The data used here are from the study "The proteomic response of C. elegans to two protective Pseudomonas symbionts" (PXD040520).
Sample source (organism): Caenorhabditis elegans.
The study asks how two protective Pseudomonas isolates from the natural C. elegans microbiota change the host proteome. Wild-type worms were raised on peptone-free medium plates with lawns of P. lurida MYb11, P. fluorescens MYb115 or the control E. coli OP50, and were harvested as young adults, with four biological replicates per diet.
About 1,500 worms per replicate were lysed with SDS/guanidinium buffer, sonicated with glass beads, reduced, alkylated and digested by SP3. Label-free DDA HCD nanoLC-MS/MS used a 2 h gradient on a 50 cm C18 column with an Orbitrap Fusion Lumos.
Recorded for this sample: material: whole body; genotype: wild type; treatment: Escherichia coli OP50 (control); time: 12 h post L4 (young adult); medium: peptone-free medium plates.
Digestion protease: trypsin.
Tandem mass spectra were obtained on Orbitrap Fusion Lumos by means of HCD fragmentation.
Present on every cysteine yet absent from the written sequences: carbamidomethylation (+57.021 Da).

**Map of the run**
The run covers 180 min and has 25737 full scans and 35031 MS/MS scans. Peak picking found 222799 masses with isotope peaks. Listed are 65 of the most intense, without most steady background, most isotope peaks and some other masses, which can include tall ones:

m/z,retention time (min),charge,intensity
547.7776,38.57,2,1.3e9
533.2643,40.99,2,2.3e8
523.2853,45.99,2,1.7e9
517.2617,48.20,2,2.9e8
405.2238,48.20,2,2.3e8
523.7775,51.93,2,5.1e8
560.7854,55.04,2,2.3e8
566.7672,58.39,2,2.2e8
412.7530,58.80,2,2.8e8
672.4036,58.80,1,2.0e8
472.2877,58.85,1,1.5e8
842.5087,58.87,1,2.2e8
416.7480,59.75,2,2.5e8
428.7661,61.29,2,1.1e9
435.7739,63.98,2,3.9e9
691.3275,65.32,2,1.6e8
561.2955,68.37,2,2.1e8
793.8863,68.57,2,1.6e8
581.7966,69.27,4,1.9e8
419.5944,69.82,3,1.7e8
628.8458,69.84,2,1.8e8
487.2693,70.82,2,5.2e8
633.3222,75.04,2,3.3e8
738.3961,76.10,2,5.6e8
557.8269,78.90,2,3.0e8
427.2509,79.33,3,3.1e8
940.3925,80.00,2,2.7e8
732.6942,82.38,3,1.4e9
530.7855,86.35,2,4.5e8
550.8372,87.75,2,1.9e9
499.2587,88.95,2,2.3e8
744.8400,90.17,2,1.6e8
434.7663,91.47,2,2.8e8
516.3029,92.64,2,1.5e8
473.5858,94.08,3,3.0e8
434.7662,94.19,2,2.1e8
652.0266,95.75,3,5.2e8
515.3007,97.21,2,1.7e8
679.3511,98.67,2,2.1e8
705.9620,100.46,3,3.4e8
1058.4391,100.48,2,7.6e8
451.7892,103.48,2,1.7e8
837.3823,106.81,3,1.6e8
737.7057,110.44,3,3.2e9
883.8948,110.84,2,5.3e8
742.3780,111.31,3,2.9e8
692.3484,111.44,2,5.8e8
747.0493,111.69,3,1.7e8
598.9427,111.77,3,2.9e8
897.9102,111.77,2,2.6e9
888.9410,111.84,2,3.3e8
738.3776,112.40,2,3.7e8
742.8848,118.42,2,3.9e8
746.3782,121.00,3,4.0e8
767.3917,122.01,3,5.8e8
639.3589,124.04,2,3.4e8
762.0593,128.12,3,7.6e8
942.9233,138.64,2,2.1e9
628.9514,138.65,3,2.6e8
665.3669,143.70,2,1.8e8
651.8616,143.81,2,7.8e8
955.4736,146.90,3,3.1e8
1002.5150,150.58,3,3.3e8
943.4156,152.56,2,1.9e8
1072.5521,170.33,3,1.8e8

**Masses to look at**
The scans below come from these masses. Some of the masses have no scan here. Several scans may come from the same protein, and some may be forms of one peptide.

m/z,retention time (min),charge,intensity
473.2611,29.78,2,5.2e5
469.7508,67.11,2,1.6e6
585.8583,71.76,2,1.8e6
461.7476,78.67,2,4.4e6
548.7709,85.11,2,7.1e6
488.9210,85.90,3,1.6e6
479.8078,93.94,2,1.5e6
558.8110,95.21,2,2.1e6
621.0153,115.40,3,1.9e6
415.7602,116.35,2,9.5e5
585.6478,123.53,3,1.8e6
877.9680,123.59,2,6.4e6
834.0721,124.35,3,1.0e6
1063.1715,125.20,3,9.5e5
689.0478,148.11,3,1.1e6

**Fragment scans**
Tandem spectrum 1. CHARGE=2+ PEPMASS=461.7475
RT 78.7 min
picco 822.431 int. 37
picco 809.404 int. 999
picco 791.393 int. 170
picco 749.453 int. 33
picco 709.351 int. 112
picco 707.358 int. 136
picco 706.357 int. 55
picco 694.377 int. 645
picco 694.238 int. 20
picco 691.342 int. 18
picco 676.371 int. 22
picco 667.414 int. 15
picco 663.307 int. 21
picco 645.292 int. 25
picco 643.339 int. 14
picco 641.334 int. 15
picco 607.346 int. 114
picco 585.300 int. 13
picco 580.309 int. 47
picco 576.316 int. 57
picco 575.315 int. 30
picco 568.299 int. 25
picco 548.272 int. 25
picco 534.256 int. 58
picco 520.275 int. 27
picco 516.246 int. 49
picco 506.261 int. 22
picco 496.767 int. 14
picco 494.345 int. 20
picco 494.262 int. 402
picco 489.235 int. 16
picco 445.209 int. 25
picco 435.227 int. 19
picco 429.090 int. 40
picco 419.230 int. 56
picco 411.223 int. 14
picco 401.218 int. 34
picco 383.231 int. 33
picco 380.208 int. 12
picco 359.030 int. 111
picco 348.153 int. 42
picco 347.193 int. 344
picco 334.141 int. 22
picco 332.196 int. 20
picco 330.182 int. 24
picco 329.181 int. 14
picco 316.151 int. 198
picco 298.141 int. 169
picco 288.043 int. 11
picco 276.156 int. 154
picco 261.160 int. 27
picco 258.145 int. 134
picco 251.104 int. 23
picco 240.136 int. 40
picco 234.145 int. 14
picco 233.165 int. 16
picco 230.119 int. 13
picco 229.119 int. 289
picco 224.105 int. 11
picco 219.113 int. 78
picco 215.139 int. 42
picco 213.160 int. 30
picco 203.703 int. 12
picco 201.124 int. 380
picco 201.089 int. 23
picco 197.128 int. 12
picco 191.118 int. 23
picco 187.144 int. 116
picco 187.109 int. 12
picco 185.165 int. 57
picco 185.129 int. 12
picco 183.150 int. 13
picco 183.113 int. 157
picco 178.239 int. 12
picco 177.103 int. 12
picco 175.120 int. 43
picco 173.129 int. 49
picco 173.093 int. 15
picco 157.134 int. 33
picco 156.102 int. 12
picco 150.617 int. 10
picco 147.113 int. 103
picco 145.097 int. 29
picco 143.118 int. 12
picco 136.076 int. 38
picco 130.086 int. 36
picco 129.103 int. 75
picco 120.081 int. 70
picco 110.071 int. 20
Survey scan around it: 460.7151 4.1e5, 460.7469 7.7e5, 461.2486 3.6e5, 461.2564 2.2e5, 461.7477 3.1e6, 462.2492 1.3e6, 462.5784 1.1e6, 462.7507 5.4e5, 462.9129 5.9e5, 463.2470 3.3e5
Fragment assignments:
* 147.113 = y1
* 276.156 = y2
* 347.193 = y3
* 494.262 = y4
* 607.346 = y5
* 694.377 = y6
* 809.404 = y7
* 229.119 = b2
* 316.151 = b3
* 129.103 = y1-H2O
* 130.086 = y1-NH3
* 258.145 = y2-H2O
* 329.181 = y3-H2O
* 676.371 = y6-H2O
* 791.393 = y7-H2O
* 298.141 = b3-H2O
* 411.223 = b4-H2O
* 201.124 = a2
* 173.093 = int AE-CO
* 191.118 = int FA-CO
* 201.089 = int AE
* 219.113 = int FA
* 233.165 = int LF-CO
* 261.160 = int LF
* 332.196 = int LFA
* 348.153 = int FAE
* 419.230 = int SLFA
* 120.081 = Imm-F
Best candidate: IDSLFAEK - near certain, 99%
Protein: protein-synthesizing GTPase (eif-2gamma, Q95XR0)

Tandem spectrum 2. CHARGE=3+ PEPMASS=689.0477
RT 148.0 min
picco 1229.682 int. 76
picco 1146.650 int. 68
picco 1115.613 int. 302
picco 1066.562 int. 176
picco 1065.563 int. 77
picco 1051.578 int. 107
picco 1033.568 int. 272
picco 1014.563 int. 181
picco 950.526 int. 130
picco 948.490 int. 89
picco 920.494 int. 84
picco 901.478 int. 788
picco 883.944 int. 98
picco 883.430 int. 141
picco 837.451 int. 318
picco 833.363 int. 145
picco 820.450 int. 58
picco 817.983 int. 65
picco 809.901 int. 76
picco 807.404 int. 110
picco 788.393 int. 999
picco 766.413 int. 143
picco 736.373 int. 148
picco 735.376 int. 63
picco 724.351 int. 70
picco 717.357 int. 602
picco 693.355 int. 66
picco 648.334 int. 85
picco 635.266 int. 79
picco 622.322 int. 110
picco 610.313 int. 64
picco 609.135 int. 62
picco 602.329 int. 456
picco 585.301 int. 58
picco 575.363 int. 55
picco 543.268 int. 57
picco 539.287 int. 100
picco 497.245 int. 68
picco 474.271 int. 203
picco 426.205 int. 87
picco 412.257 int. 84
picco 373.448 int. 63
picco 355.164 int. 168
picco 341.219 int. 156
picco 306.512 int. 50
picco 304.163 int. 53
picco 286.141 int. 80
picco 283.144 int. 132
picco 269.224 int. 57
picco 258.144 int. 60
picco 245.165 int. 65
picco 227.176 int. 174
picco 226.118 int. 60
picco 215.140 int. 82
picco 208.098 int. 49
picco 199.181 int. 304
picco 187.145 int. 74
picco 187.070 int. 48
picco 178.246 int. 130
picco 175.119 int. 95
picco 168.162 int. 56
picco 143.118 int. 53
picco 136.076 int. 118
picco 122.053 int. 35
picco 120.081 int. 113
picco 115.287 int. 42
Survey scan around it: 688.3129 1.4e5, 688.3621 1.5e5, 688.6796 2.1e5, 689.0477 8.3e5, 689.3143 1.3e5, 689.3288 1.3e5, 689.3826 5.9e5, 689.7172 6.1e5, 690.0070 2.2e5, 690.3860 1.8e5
Fragment assignments:
* 175.119 = y1
* 304.163 = y2
* 474.271 = y4
* 602.329 = y5
* 717.357 = y6
* 788.393 = y7
* 901.478 = y8
* 1014.563 = y9
* 1115.613 = y10
* 227.176 = b2
* 341.219 = b3
* 412.257 = b4
* 766.413 = b7
* 837.451 = b8
* 1051.578 = b10
* 585.301 = y5-NH3
* 1033.568 = b10-H2O
* 1146.650 = b11-H2O
* 199.181 = a2
* 187.145 = int LT-CO
* 215.140 = int LT
* 226.118 = int PQ
* 355.164 = int PQE
* 539.287 = int PQEAL
Best candidate: LINAPQEALTILADQGLER - near certain, 99%
Protein: Adenylosuccinate lyase (adsl-1, Q21774)

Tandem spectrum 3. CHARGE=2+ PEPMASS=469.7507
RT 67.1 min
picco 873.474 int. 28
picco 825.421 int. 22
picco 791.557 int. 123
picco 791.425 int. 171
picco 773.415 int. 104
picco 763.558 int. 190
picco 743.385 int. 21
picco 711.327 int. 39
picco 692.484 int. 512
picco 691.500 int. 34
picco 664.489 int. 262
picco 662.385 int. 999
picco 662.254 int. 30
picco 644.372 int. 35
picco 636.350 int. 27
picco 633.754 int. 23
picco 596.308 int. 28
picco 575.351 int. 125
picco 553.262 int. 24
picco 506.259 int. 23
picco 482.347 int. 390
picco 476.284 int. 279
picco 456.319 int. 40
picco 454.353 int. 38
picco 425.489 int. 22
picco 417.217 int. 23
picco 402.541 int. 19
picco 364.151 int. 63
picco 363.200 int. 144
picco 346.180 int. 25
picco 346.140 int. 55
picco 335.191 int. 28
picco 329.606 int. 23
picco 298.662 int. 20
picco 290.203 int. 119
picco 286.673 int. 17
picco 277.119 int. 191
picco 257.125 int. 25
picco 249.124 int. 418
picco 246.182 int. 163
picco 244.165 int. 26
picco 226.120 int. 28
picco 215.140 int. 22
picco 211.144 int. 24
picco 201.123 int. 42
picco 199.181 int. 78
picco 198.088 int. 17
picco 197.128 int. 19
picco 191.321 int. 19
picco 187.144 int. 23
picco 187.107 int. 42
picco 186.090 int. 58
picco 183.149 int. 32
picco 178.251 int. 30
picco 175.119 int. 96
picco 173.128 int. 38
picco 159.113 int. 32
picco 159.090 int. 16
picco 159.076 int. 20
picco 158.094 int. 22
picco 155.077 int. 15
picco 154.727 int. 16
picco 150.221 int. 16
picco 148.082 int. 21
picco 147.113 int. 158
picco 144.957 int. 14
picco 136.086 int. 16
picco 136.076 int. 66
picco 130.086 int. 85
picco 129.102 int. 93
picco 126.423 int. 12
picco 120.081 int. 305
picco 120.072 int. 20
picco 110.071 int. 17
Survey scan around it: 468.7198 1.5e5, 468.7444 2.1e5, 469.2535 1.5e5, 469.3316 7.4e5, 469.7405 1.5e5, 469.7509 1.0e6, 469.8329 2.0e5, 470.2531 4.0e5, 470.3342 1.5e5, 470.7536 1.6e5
Fragment assignments:
* 175.119 = y1
* 363.200 = y3
* 476.284 = y4
* 575.351 = y5
* 662.385 = y6
* 791.425 = y7
* 277.119 = b2
* 364.151 = b3
* 158.094 = y1-NH3
* 644.372 = y6-H2O
* 773.415 = y7-H2O
* 346.140 = b3-H2O
* 249.124 = a2
* 159.113 = int SV-CO
* 173.128 = int LS-CO
* 187.107 = int SV
* 201.123 = int LS
* 120.081 = Imm-F
Best candidate: FESVLSTR - near certain, 99%
Protein: Adenylosuccinate lyase (adsl-1, Q21774)

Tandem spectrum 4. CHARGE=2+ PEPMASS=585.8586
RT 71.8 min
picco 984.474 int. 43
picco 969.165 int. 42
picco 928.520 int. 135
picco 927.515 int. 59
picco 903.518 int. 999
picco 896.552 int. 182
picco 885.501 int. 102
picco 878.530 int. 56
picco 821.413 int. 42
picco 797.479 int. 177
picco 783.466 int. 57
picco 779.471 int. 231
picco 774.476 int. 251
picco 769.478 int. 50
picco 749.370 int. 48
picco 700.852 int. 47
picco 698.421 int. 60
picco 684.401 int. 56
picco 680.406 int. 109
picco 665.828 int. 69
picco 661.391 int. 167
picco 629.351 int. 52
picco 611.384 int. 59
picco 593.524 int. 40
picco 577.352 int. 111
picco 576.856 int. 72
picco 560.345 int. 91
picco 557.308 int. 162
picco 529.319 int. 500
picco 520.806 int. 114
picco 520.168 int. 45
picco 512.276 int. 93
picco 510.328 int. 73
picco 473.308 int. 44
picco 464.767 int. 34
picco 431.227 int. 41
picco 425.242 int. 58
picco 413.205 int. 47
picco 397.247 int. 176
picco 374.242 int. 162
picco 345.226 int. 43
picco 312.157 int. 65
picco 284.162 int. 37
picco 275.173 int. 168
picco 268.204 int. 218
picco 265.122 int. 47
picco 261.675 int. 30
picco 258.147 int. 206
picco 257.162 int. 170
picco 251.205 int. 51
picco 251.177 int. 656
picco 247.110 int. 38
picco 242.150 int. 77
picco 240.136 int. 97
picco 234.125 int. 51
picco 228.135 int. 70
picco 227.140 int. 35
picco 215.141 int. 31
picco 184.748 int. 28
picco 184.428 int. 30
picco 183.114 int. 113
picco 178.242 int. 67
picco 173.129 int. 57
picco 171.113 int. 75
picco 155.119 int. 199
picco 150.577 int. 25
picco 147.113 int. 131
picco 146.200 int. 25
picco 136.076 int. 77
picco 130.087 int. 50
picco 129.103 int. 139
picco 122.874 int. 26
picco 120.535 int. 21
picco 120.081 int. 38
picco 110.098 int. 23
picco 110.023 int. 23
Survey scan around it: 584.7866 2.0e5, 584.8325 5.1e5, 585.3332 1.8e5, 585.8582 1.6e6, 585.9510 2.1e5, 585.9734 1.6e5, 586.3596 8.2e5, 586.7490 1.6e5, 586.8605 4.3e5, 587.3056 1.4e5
Fragment assignments:
* 147.113 = y1
* 275.173 = y2
* 374.242 = y3
* 473.308 = y4
* 560.345 = y5
* 661.391 = y6
* 774.476 = y7
* 903.518 = y8
* 268.204 = b2
* 397.247 = b3
* 510.328 = b4
* 611.384 = b5
* 698.421 = b6
* 797.479 = b7
* 896.552 = b8
* 129.103 = y1-H2O
* 130.087 = y1-NH3
* 257.162 = y2-H2O
* 258.147 = y2-NH3
* 885.501 = y8-H2O
* 251.177 = b2-NH3
* 680.406 = b6-H2O
* 779.471 = b7-H2O
* 878.530 = b8-H2O
* 576.856 = p-H2O 2+
* 577.352 = p-NH3 2+
* 215.141 = int LT
* 228.135 = int VQ
Best candidate: [Delta:H(2)C(2)]-IKELTSVVQK - very likely, 90%
Protein: Small ribosomal subunit protein uS3 (rps-3, P48152)

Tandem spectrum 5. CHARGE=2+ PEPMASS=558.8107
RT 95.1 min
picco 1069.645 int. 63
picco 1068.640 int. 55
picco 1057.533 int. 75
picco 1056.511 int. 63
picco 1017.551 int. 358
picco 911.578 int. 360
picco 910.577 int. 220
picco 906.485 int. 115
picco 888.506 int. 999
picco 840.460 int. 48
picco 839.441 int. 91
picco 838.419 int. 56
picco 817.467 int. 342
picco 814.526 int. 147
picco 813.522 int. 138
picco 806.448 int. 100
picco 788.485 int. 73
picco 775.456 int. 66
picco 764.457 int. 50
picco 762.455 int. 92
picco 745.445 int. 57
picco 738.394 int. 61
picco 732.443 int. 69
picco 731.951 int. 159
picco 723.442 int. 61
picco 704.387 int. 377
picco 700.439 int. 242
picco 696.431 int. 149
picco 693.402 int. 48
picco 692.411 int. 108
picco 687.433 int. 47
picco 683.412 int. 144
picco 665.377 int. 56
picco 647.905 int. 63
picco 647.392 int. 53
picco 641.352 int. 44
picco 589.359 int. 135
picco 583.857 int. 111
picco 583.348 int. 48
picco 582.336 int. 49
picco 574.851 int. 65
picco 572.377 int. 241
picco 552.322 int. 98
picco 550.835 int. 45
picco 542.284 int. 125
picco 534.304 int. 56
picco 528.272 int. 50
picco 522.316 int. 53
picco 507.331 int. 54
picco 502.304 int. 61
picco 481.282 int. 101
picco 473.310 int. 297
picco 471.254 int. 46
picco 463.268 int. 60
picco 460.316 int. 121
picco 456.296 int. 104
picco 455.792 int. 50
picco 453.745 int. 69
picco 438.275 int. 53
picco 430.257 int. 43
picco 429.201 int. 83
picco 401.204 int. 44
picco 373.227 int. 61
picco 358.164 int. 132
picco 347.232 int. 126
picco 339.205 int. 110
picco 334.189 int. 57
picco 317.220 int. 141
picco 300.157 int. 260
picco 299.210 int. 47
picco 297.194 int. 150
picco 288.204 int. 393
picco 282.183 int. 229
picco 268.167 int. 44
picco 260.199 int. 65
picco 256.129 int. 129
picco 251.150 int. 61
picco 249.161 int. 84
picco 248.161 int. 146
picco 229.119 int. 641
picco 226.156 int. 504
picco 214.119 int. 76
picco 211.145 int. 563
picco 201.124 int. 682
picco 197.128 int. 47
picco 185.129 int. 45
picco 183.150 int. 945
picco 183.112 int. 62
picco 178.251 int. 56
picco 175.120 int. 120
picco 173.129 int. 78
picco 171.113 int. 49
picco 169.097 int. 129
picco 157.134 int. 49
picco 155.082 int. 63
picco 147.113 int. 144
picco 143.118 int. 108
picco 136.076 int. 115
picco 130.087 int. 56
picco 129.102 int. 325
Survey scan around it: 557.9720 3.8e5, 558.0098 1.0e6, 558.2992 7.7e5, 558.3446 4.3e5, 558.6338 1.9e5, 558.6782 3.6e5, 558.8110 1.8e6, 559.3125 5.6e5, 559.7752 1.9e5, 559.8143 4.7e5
Fragment assignments:
* 147.113 = y1
* 248.161 = y2
* 347.232 = y3
* 460.316 = y4
* 589.359 = y5
* 704.387 = y6
* 817.467 = y7
* 888.506 = y8
* 1017.551 = y9
* 229.119 = b2
* 300.157 = b3
* 528.272 = b5
* 129.102 = y1-H2O
* 130.087 = y1-NH3
* 201.124 = a2
* 358.164 = int LDE
* 429.201 = int EALD
Best candidate: VEALDELVTK - near certain, 99%
Protein: Adenylosuccinate lyase (adsl-1, Q21774)

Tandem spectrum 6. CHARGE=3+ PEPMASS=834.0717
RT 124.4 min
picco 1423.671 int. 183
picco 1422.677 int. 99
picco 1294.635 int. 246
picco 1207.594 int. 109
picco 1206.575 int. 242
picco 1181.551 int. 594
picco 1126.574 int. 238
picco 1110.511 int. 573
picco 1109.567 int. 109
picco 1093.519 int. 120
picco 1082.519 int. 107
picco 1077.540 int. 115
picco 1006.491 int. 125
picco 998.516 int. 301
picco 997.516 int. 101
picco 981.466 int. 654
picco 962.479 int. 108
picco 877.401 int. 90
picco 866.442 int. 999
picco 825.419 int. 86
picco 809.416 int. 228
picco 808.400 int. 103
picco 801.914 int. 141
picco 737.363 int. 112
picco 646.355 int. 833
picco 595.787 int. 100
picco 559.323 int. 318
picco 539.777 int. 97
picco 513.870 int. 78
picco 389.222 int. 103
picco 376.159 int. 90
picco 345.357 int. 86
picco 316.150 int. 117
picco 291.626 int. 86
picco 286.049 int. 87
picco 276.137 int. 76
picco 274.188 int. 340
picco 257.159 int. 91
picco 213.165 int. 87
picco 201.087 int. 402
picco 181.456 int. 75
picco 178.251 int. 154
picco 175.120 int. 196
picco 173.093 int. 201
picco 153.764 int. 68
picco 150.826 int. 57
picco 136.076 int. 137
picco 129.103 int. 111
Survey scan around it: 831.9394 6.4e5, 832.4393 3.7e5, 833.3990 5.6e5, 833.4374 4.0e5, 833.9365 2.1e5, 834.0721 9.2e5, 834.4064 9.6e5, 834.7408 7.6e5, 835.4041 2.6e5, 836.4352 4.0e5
Fragment assignments:
* 175.120 = y1
* 274.188 = y2
* 559.323 = y5
* 646.355 = y6
* 809.416 = y7
* 866.442 = y8
* 981.466 = y9
* 1110.511 = y10
* 1181.551 = y11
* 1294.635 = y12
* 1423.671 = y13
* 201.087 = b2
* 1077.540 = b9
* 1206.575 = b10
* 257.159 = y2-NH3
* 173.093 = a2
* 276.137 = int M[Oxidation]K
* 389.222 = int LM[Oxidation]K
* 136.076 = Imm-Y
Best candidate: AELNNFLM[Oxidation]KELAEDGYSGVEVR - near certain, 99%
Protein: Small ribosomal subunit protein uS3 (rps-3, P48152)

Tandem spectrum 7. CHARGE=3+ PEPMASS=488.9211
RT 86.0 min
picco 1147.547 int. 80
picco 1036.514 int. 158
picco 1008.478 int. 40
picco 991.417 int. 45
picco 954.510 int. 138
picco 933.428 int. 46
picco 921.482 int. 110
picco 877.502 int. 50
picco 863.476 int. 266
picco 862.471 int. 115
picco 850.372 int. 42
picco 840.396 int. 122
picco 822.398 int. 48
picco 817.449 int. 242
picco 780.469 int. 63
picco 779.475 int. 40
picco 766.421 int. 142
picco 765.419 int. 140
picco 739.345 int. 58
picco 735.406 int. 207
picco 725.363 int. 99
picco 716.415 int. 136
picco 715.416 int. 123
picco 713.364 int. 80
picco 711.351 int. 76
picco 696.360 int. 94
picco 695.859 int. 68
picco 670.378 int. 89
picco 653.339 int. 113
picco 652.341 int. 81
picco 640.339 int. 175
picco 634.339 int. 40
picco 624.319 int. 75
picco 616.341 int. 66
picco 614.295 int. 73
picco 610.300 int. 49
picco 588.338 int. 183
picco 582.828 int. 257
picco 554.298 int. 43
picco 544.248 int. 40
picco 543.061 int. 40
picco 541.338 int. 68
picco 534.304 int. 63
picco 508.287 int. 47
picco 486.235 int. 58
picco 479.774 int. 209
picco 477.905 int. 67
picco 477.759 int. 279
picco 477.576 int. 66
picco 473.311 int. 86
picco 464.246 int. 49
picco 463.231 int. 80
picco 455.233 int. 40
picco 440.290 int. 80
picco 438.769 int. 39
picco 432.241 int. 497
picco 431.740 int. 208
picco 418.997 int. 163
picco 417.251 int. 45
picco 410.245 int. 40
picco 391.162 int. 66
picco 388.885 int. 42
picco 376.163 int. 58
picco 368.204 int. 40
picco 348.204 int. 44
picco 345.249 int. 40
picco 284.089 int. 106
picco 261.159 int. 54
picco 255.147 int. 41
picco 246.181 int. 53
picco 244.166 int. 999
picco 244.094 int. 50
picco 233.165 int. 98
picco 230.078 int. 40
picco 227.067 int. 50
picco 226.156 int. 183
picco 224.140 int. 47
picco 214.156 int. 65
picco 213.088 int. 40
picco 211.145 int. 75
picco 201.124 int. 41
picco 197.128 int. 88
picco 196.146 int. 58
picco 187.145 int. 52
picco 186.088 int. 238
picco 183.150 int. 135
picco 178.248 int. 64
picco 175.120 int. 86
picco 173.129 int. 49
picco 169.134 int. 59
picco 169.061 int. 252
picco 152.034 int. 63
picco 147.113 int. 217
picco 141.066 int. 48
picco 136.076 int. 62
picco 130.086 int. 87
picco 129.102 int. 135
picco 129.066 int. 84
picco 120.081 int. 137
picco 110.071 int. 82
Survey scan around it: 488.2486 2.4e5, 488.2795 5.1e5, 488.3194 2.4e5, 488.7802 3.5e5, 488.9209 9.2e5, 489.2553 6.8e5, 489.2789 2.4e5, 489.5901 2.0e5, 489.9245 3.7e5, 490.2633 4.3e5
Fragment assignments:
* 147.113 = y1
* 244.166 = y2
* 440.290 = y4
* 541.338 = y5
* 670.378 = y6
* 817.449 = y7
* 954.510 = y8
* 477.759 = y8 2+
* 534.304 = y9 2+
* 582.828 = y10 2+
* 388.885 = y10 3+
* 640.339 = y11 2+
* 186.088 = b2
* 129.102 = y1-H2O
* 130.086 = y1-NH3
* 226.156 = y2-H2O
* 695.859 = y12-NH3 2+
* 169.061 = b2-NH3
* 284.089 = b3-NH3
* 348.204 = int PLH
* 463.231 = int DPLH
* 624.319 = int PLHFE
* 725.363 = int PLHFET
* 110.071 = Imm-H
* 120.081 = Imm-F
* 696.360 = y12-NH3 2+ 13C
Best candidate: GQDPLHFETPVPK - near certain, 99%
Protein: Ribosomal RNA processing protein 1 homolog (rrp-1, Q18674)

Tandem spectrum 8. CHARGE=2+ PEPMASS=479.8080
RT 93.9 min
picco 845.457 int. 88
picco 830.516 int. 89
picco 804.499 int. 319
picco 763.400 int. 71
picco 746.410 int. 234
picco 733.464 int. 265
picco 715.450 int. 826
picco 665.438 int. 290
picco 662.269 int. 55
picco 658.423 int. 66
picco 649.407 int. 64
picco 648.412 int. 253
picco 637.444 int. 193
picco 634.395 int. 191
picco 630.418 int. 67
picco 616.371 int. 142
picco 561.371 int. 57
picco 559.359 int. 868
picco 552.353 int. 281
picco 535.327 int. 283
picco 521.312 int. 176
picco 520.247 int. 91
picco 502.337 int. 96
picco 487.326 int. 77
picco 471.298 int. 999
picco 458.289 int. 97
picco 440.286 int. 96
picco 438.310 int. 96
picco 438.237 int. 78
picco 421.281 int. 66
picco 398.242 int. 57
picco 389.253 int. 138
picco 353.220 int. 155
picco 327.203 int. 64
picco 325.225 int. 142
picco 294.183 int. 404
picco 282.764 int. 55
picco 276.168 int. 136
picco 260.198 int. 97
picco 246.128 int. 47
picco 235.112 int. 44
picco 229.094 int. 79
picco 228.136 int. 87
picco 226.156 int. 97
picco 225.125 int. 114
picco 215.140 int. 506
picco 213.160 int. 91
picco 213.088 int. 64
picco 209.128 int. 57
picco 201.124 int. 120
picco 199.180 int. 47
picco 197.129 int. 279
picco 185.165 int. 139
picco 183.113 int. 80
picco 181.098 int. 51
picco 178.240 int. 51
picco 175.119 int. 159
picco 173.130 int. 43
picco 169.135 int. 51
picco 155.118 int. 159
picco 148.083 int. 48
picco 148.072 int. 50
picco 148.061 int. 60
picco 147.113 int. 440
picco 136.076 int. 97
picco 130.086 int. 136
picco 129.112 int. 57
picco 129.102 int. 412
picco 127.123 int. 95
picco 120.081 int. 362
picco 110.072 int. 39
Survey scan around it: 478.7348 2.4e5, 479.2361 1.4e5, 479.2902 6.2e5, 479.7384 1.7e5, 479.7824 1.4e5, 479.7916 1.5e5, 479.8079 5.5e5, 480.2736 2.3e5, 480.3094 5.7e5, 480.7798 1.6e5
Fragment assignments:
* 147.113 = y1
* 294.183 = y2
* 521.312 = y5
* 634.395 = y6
* 733.464 = y7
* 804.499 = y8
* 155.118 = b1
* 226.156 = b2
* 325.225 = b3
* 438.310 = b4
* 552.353 = b6
* 665.438 = b7
* 129.102 = y1-H2O
* 130.086 = y1-NH3
* 389.253 = y3-H2O
* 209.128 = b2-NH3
* 421.281 = b4-NH3
* 535.327 = b6-NH3
* 648.412 = b7-NH3
* 398.242 = b8-NH3 2+
* 127.123 = a1
* 637.444 = a7
* 471.298 = p-NH3 2+
* 185.165 = int VI-CO
* 213.160 = int VI
* 228.136 = int IGG
* 327.203 = int VIGG
* 120.081 = Imm-F
Best candidate: [Delta:H(2)C(2)]-KAVIGGIFK - very likely, 90%
Protein: Small ribosomal subunit protein uS3 (rps-3, P48152)

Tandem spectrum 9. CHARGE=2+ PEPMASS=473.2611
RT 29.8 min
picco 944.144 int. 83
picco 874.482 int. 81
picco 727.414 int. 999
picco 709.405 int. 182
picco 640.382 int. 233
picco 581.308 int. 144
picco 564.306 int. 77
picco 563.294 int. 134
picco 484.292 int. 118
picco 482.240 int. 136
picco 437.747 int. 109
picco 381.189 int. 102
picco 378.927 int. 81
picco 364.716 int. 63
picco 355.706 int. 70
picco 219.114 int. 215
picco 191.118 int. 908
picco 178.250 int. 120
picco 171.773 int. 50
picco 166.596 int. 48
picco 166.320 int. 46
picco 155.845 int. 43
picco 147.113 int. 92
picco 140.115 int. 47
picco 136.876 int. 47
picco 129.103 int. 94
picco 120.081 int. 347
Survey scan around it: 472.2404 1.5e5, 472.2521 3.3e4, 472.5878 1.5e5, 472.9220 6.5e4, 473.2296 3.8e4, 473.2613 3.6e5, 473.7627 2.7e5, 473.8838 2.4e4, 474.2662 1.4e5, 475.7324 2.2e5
Fragment assignments:
* 147.113 = y1
* 484.292 = y4
* 640.382 = y6
* 727.414 = y7
* 874.482 = y8
* 437.747 = y8 2+
* 219.114 = b2
* 129.103 = y1-H2O
* 709.405 = y7-H2O
* 191.118 = a2
* 381.189 = int SGVH
* 120.081 = Imm-F
Best candidate: AFSGVHTVK - near certain, 99%
Protein: protein-synthesizing GTPase (eif-2gamma, Q95XR0)

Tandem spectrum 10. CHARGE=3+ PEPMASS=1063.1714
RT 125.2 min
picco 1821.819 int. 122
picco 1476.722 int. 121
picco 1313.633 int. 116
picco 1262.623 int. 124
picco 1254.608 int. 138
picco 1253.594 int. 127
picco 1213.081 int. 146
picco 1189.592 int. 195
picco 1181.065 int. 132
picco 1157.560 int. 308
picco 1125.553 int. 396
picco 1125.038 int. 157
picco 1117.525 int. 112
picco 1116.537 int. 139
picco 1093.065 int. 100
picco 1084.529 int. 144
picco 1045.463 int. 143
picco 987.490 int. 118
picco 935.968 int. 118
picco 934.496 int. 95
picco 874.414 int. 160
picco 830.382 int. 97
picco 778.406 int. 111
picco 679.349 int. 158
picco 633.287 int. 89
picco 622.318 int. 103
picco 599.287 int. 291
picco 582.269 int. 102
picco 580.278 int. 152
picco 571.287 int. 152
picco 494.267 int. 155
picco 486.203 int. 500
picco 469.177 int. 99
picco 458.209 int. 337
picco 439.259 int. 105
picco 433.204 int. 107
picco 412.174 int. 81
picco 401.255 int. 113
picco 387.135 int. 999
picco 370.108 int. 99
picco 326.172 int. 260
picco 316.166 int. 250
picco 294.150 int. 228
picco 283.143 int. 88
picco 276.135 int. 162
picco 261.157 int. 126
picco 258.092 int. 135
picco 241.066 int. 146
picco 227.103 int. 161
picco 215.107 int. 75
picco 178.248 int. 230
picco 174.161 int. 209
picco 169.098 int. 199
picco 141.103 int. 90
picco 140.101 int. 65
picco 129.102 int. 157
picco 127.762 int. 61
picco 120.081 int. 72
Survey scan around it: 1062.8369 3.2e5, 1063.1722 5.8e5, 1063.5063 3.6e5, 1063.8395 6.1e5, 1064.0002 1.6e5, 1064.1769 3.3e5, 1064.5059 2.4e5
Fragment assignments: no assignments
Best candidate: no confident match
A peptide near this m/z would explain some peaks: CPEVLFQPAFIGM[Oxidation]EGAGIHETTYQSIM[Oxidation]K (3+), giving b2 258.092, y2 294.150, b3 387.135, b4 486.203, y4 494.267, b5 599.287, b7 874.414

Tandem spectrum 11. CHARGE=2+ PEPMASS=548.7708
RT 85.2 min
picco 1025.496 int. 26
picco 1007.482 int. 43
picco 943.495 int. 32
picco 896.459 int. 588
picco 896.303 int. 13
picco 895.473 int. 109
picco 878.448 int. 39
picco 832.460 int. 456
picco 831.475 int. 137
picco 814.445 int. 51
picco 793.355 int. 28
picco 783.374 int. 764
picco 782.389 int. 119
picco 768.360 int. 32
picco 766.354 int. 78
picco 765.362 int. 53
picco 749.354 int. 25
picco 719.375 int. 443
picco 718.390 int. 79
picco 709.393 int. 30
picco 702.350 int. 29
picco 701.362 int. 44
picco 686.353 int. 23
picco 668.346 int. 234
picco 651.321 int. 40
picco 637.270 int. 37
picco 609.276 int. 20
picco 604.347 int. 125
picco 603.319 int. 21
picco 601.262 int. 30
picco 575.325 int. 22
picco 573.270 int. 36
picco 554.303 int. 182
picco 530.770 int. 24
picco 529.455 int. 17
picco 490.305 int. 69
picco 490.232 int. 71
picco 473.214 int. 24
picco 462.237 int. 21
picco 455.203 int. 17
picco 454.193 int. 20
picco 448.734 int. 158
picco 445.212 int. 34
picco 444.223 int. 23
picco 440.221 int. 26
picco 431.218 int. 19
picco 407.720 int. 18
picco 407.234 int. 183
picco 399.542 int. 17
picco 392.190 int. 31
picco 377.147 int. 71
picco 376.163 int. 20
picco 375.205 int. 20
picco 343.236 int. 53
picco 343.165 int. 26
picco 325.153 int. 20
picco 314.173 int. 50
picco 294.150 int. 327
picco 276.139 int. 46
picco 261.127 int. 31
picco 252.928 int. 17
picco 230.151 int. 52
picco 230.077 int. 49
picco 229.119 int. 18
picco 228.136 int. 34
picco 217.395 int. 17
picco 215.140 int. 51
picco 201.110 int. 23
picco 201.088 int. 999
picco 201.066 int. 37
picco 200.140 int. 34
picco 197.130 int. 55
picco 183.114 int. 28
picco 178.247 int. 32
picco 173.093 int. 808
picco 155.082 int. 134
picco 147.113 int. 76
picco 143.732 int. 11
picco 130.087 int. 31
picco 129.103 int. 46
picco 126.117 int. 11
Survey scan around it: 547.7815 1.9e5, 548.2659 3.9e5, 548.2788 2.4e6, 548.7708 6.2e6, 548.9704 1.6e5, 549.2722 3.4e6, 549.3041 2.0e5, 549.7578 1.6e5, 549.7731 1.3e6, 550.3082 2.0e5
Fragment assignments:
* 147.113 = y1
* 294.150 = y2
* 407.234 = y3
* 554.303 = y4
* 668.346 = y5
* 783.374 = y6
* 392.190 = y6 2+
* 896.459 = y7
* 448.734 = y7 2+
* 1025.496 = y8
* 201.088 = b2
* 314.173 = b3
* 129.103 = y1-H2O
* 130.087 = y1-NH3
* 230.151 = y2-CH4SO
* 276.139 = y2-H2O
* 343.236 = y3-CH4SO
* 490.305 = y4-CH4SO
* 604.347 = y5-CH4SO
* 651.321 = y5-NH3
* 719.375 = y6-CH4SO
* 766.354 = y6-NH3
* 832.460 = y7-CH4SO
* 440.221 = y7-NH3 2+
* 1007.482 = y8-H2O
* 173.093 = a2
* 229.119 = int LN[Deamidated]
* 230.077 = int N[Deamidated]N
* 261.127 = int LM[Oxidation]
* 343.165 = int LN[Deamidated]N
* 375.205 = int NFL
* 377.147 = int N[Deamidated]NF
* 490.232 = int LN[Deamidated]NF
Best candidate: AELN[Deamidated]NFLM[Oxidation]K - near certain, 99%
Protein: Small ribosomal subunit protein uS3 (rps-3, P48152)

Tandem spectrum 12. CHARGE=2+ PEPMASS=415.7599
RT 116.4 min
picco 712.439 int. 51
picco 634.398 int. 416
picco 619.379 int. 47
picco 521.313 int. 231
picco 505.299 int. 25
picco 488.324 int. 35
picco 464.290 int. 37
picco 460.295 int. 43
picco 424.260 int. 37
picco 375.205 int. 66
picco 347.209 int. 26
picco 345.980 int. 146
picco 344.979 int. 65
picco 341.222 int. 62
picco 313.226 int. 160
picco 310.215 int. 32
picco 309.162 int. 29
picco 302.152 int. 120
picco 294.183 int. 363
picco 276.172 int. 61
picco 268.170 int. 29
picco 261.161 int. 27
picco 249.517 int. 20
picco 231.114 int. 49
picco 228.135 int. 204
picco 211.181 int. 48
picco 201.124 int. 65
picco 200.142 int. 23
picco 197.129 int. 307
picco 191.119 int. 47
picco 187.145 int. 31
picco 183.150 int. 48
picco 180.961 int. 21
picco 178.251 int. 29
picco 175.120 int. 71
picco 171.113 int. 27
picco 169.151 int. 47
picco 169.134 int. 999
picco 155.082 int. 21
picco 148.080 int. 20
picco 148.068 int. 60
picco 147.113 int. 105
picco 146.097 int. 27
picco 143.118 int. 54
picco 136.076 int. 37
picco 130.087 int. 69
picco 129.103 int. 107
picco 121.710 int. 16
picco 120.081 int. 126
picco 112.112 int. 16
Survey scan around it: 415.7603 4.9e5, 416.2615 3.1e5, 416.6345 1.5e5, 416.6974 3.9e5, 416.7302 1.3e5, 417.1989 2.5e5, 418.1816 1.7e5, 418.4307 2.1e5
Compared with scan 8, this peptide measures about 128.10 Da lighter. Shared peaks include scan 8's y1, y2, y5 and y6. Moved by the same mass: that scan's b3 to 197.129 (b2 here), b4 to 310.215 (b3 here), b6 to 424.260 (b5 here).
Fragment assignments:
* 147.113 = y1
* 294.183 = y2
* 464.290 = y4
* 521.313 = y5
* 261.161 = y5 2+
* 634.398 = y6
* 197.129 = b2
* 310.215 = b3
* 424.260 = b5
* 129.103 = y1-H2O
* 130.087 = y1-NH3
* 276.172 = y2-H2O
* 169.134 = a2
* 143.118 = int IG-CO
* 171.113 = int IG
* 228.135 = int IGG
* 341.222 = int IGGI
* 375.205 = int GGIF
* 120.081 = Imm-F
Best candidate: [Delta:H(2)C(2)]-AVIGGIFK - very likely, 85%; or something else - long shot, 15%
Protein: Small ribosomal subunit protein uS3 (rps-3, P48152)

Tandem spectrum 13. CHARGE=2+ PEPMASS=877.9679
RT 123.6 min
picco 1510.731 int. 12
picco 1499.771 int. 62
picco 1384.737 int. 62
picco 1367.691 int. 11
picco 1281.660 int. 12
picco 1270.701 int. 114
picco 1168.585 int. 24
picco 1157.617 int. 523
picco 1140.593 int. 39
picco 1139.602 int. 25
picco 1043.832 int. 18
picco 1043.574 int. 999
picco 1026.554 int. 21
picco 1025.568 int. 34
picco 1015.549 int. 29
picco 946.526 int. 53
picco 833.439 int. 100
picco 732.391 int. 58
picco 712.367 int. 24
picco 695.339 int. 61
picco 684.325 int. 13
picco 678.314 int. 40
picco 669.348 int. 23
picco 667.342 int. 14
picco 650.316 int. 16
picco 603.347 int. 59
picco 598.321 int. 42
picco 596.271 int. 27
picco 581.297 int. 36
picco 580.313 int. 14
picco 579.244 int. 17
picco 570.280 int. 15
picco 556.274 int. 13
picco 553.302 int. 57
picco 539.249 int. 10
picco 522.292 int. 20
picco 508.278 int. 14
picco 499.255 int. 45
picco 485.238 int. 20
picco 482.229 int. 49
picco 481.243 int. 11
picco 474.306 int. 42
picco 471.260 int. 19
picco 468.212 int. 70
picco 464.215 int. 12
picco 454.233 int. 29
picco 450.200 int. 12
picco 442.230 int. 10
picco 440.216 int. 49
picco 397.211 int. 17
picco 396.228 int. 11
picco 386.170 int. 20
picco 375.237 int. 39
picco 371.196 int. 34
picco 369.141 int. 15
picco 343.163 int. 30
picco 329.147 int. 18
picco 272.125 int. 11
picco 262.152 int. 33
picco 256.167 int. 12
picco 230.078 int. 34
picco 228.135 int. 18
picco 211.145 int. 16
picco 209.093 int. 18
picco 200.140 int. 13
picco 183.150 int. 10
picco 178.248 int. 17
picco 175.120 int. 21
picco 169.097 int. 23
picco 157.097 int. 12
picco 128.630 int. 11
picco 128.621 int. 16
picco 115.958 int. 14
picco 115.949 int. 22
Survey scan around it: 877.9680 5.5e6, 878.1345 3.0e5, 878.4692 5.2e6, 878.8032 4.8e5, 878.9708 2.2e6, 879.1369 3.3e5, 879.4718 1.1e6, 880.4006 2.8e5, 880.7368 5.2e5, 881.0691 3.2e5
Fragment assignments:
* 175.120 = y1
* 262.152 = y2
* 375.237 = y3
* 474.306 = y4
* 603.347 = y5
* 732.391 = y6
* 833.439 = y7
* 946.526 = y8
* 1043.574 = y9
* 522.292 = y9 2+
* 1157.617 = y10
* 1270.701 = y11
* 1384.737 = y12
* 1499.771 = y13
* 157.097 = b2
* 256.167 = b3
* 371.196 = b4
* 485.238 = b5
* 598.321 = b6
* 712.367 = b7
* 1025.568 = y9-H2O
* 1026.554 = y9-NH3
* 1139.602 = y10-H2O
* 1140.593 = y10-NH3
* 468.212 = b5-NH3
* 580.313 = b6-H2O
* 581.297 = b6-NH3
* 695.339 = b7-NH3
* 183.150 = int PL-CO
* 200.140 = int NL-CO
* 211.145 = int PL
* 228.135 = int NL
* 230.078 = int DN
* 272.125 = int GVD
* 329.147 = int VDN
* 343.163 = int DNL
* 386.170 = int GVDN
* 442.230 = int VDNL
* 570.280 = int PLTEE
* 669.348 = int PLTEEV
Best candidate: VGVDNLNPLTEEVISR - near certain, 99%
Protein: protein-synthesizing GTPase (eif-2gamma, Q95XR0)

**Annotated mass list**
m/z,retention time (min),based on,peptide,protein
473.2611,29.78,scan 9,AFSGVHTVK,eif-2gamma
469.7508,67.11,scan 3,FESVLSTR,adsl-1
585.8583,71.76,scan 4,[Delta:H(2)C(2)]-IKELTSVVQK,rps-3
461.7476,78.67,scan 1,IDSLFAEK,eif-2gamma
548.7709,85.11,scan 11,AELN[Deamidated]NFLM[Oxidation]K,rps-3
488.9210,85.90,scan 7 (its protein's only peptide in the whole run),GQDPLHFETPVPK,rrp-1 (rests on one peptide)
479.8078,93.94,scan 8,[Delta:H(2)C(2)]-KAVIGGIFK,rps-3
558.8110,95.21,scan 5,VEALDELVTK,adsl-1
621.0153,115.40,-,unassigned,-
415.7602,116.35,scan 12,[Delta:H(2)C(2)]-AVIGGIFK,rps-3
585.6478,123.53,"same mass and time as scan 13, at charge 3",VGVDNLNPLTEEVISR,eif-2gamma
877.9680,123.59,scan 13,VGVDNLNPLTEEVISR,eif-2gamma
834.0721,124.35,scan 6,AELNNFLM[Oxidation]KELAEDGYSGVEVR,rps-3
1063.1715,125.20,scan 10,unassigned,-
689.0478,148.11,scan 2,LINAPQEALTILADQGLER,adsl-1

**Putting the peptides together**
- Scans 1, 9 and 13: 3 peptides of protein-synthesizing GTPase (eif-2gamma, Q95XR0). These scans cover residues 22-37, 59-67 and 317-324 of its 469 residues.
- Scans 2, 3 and 5: 3 peptides of Adenylosuccinate lyase (adsl-1, Q21774). These scans cover residues 7-14, 215-224 and 307-325 of its 478 residues.
- Scans 4, 6, 8, 11 and 12: 5 peptides of Small ribosomal subunit protein uS3 (rps-3, P48152). These scans cover residues 12-42 and 68-77 of its 247 residues.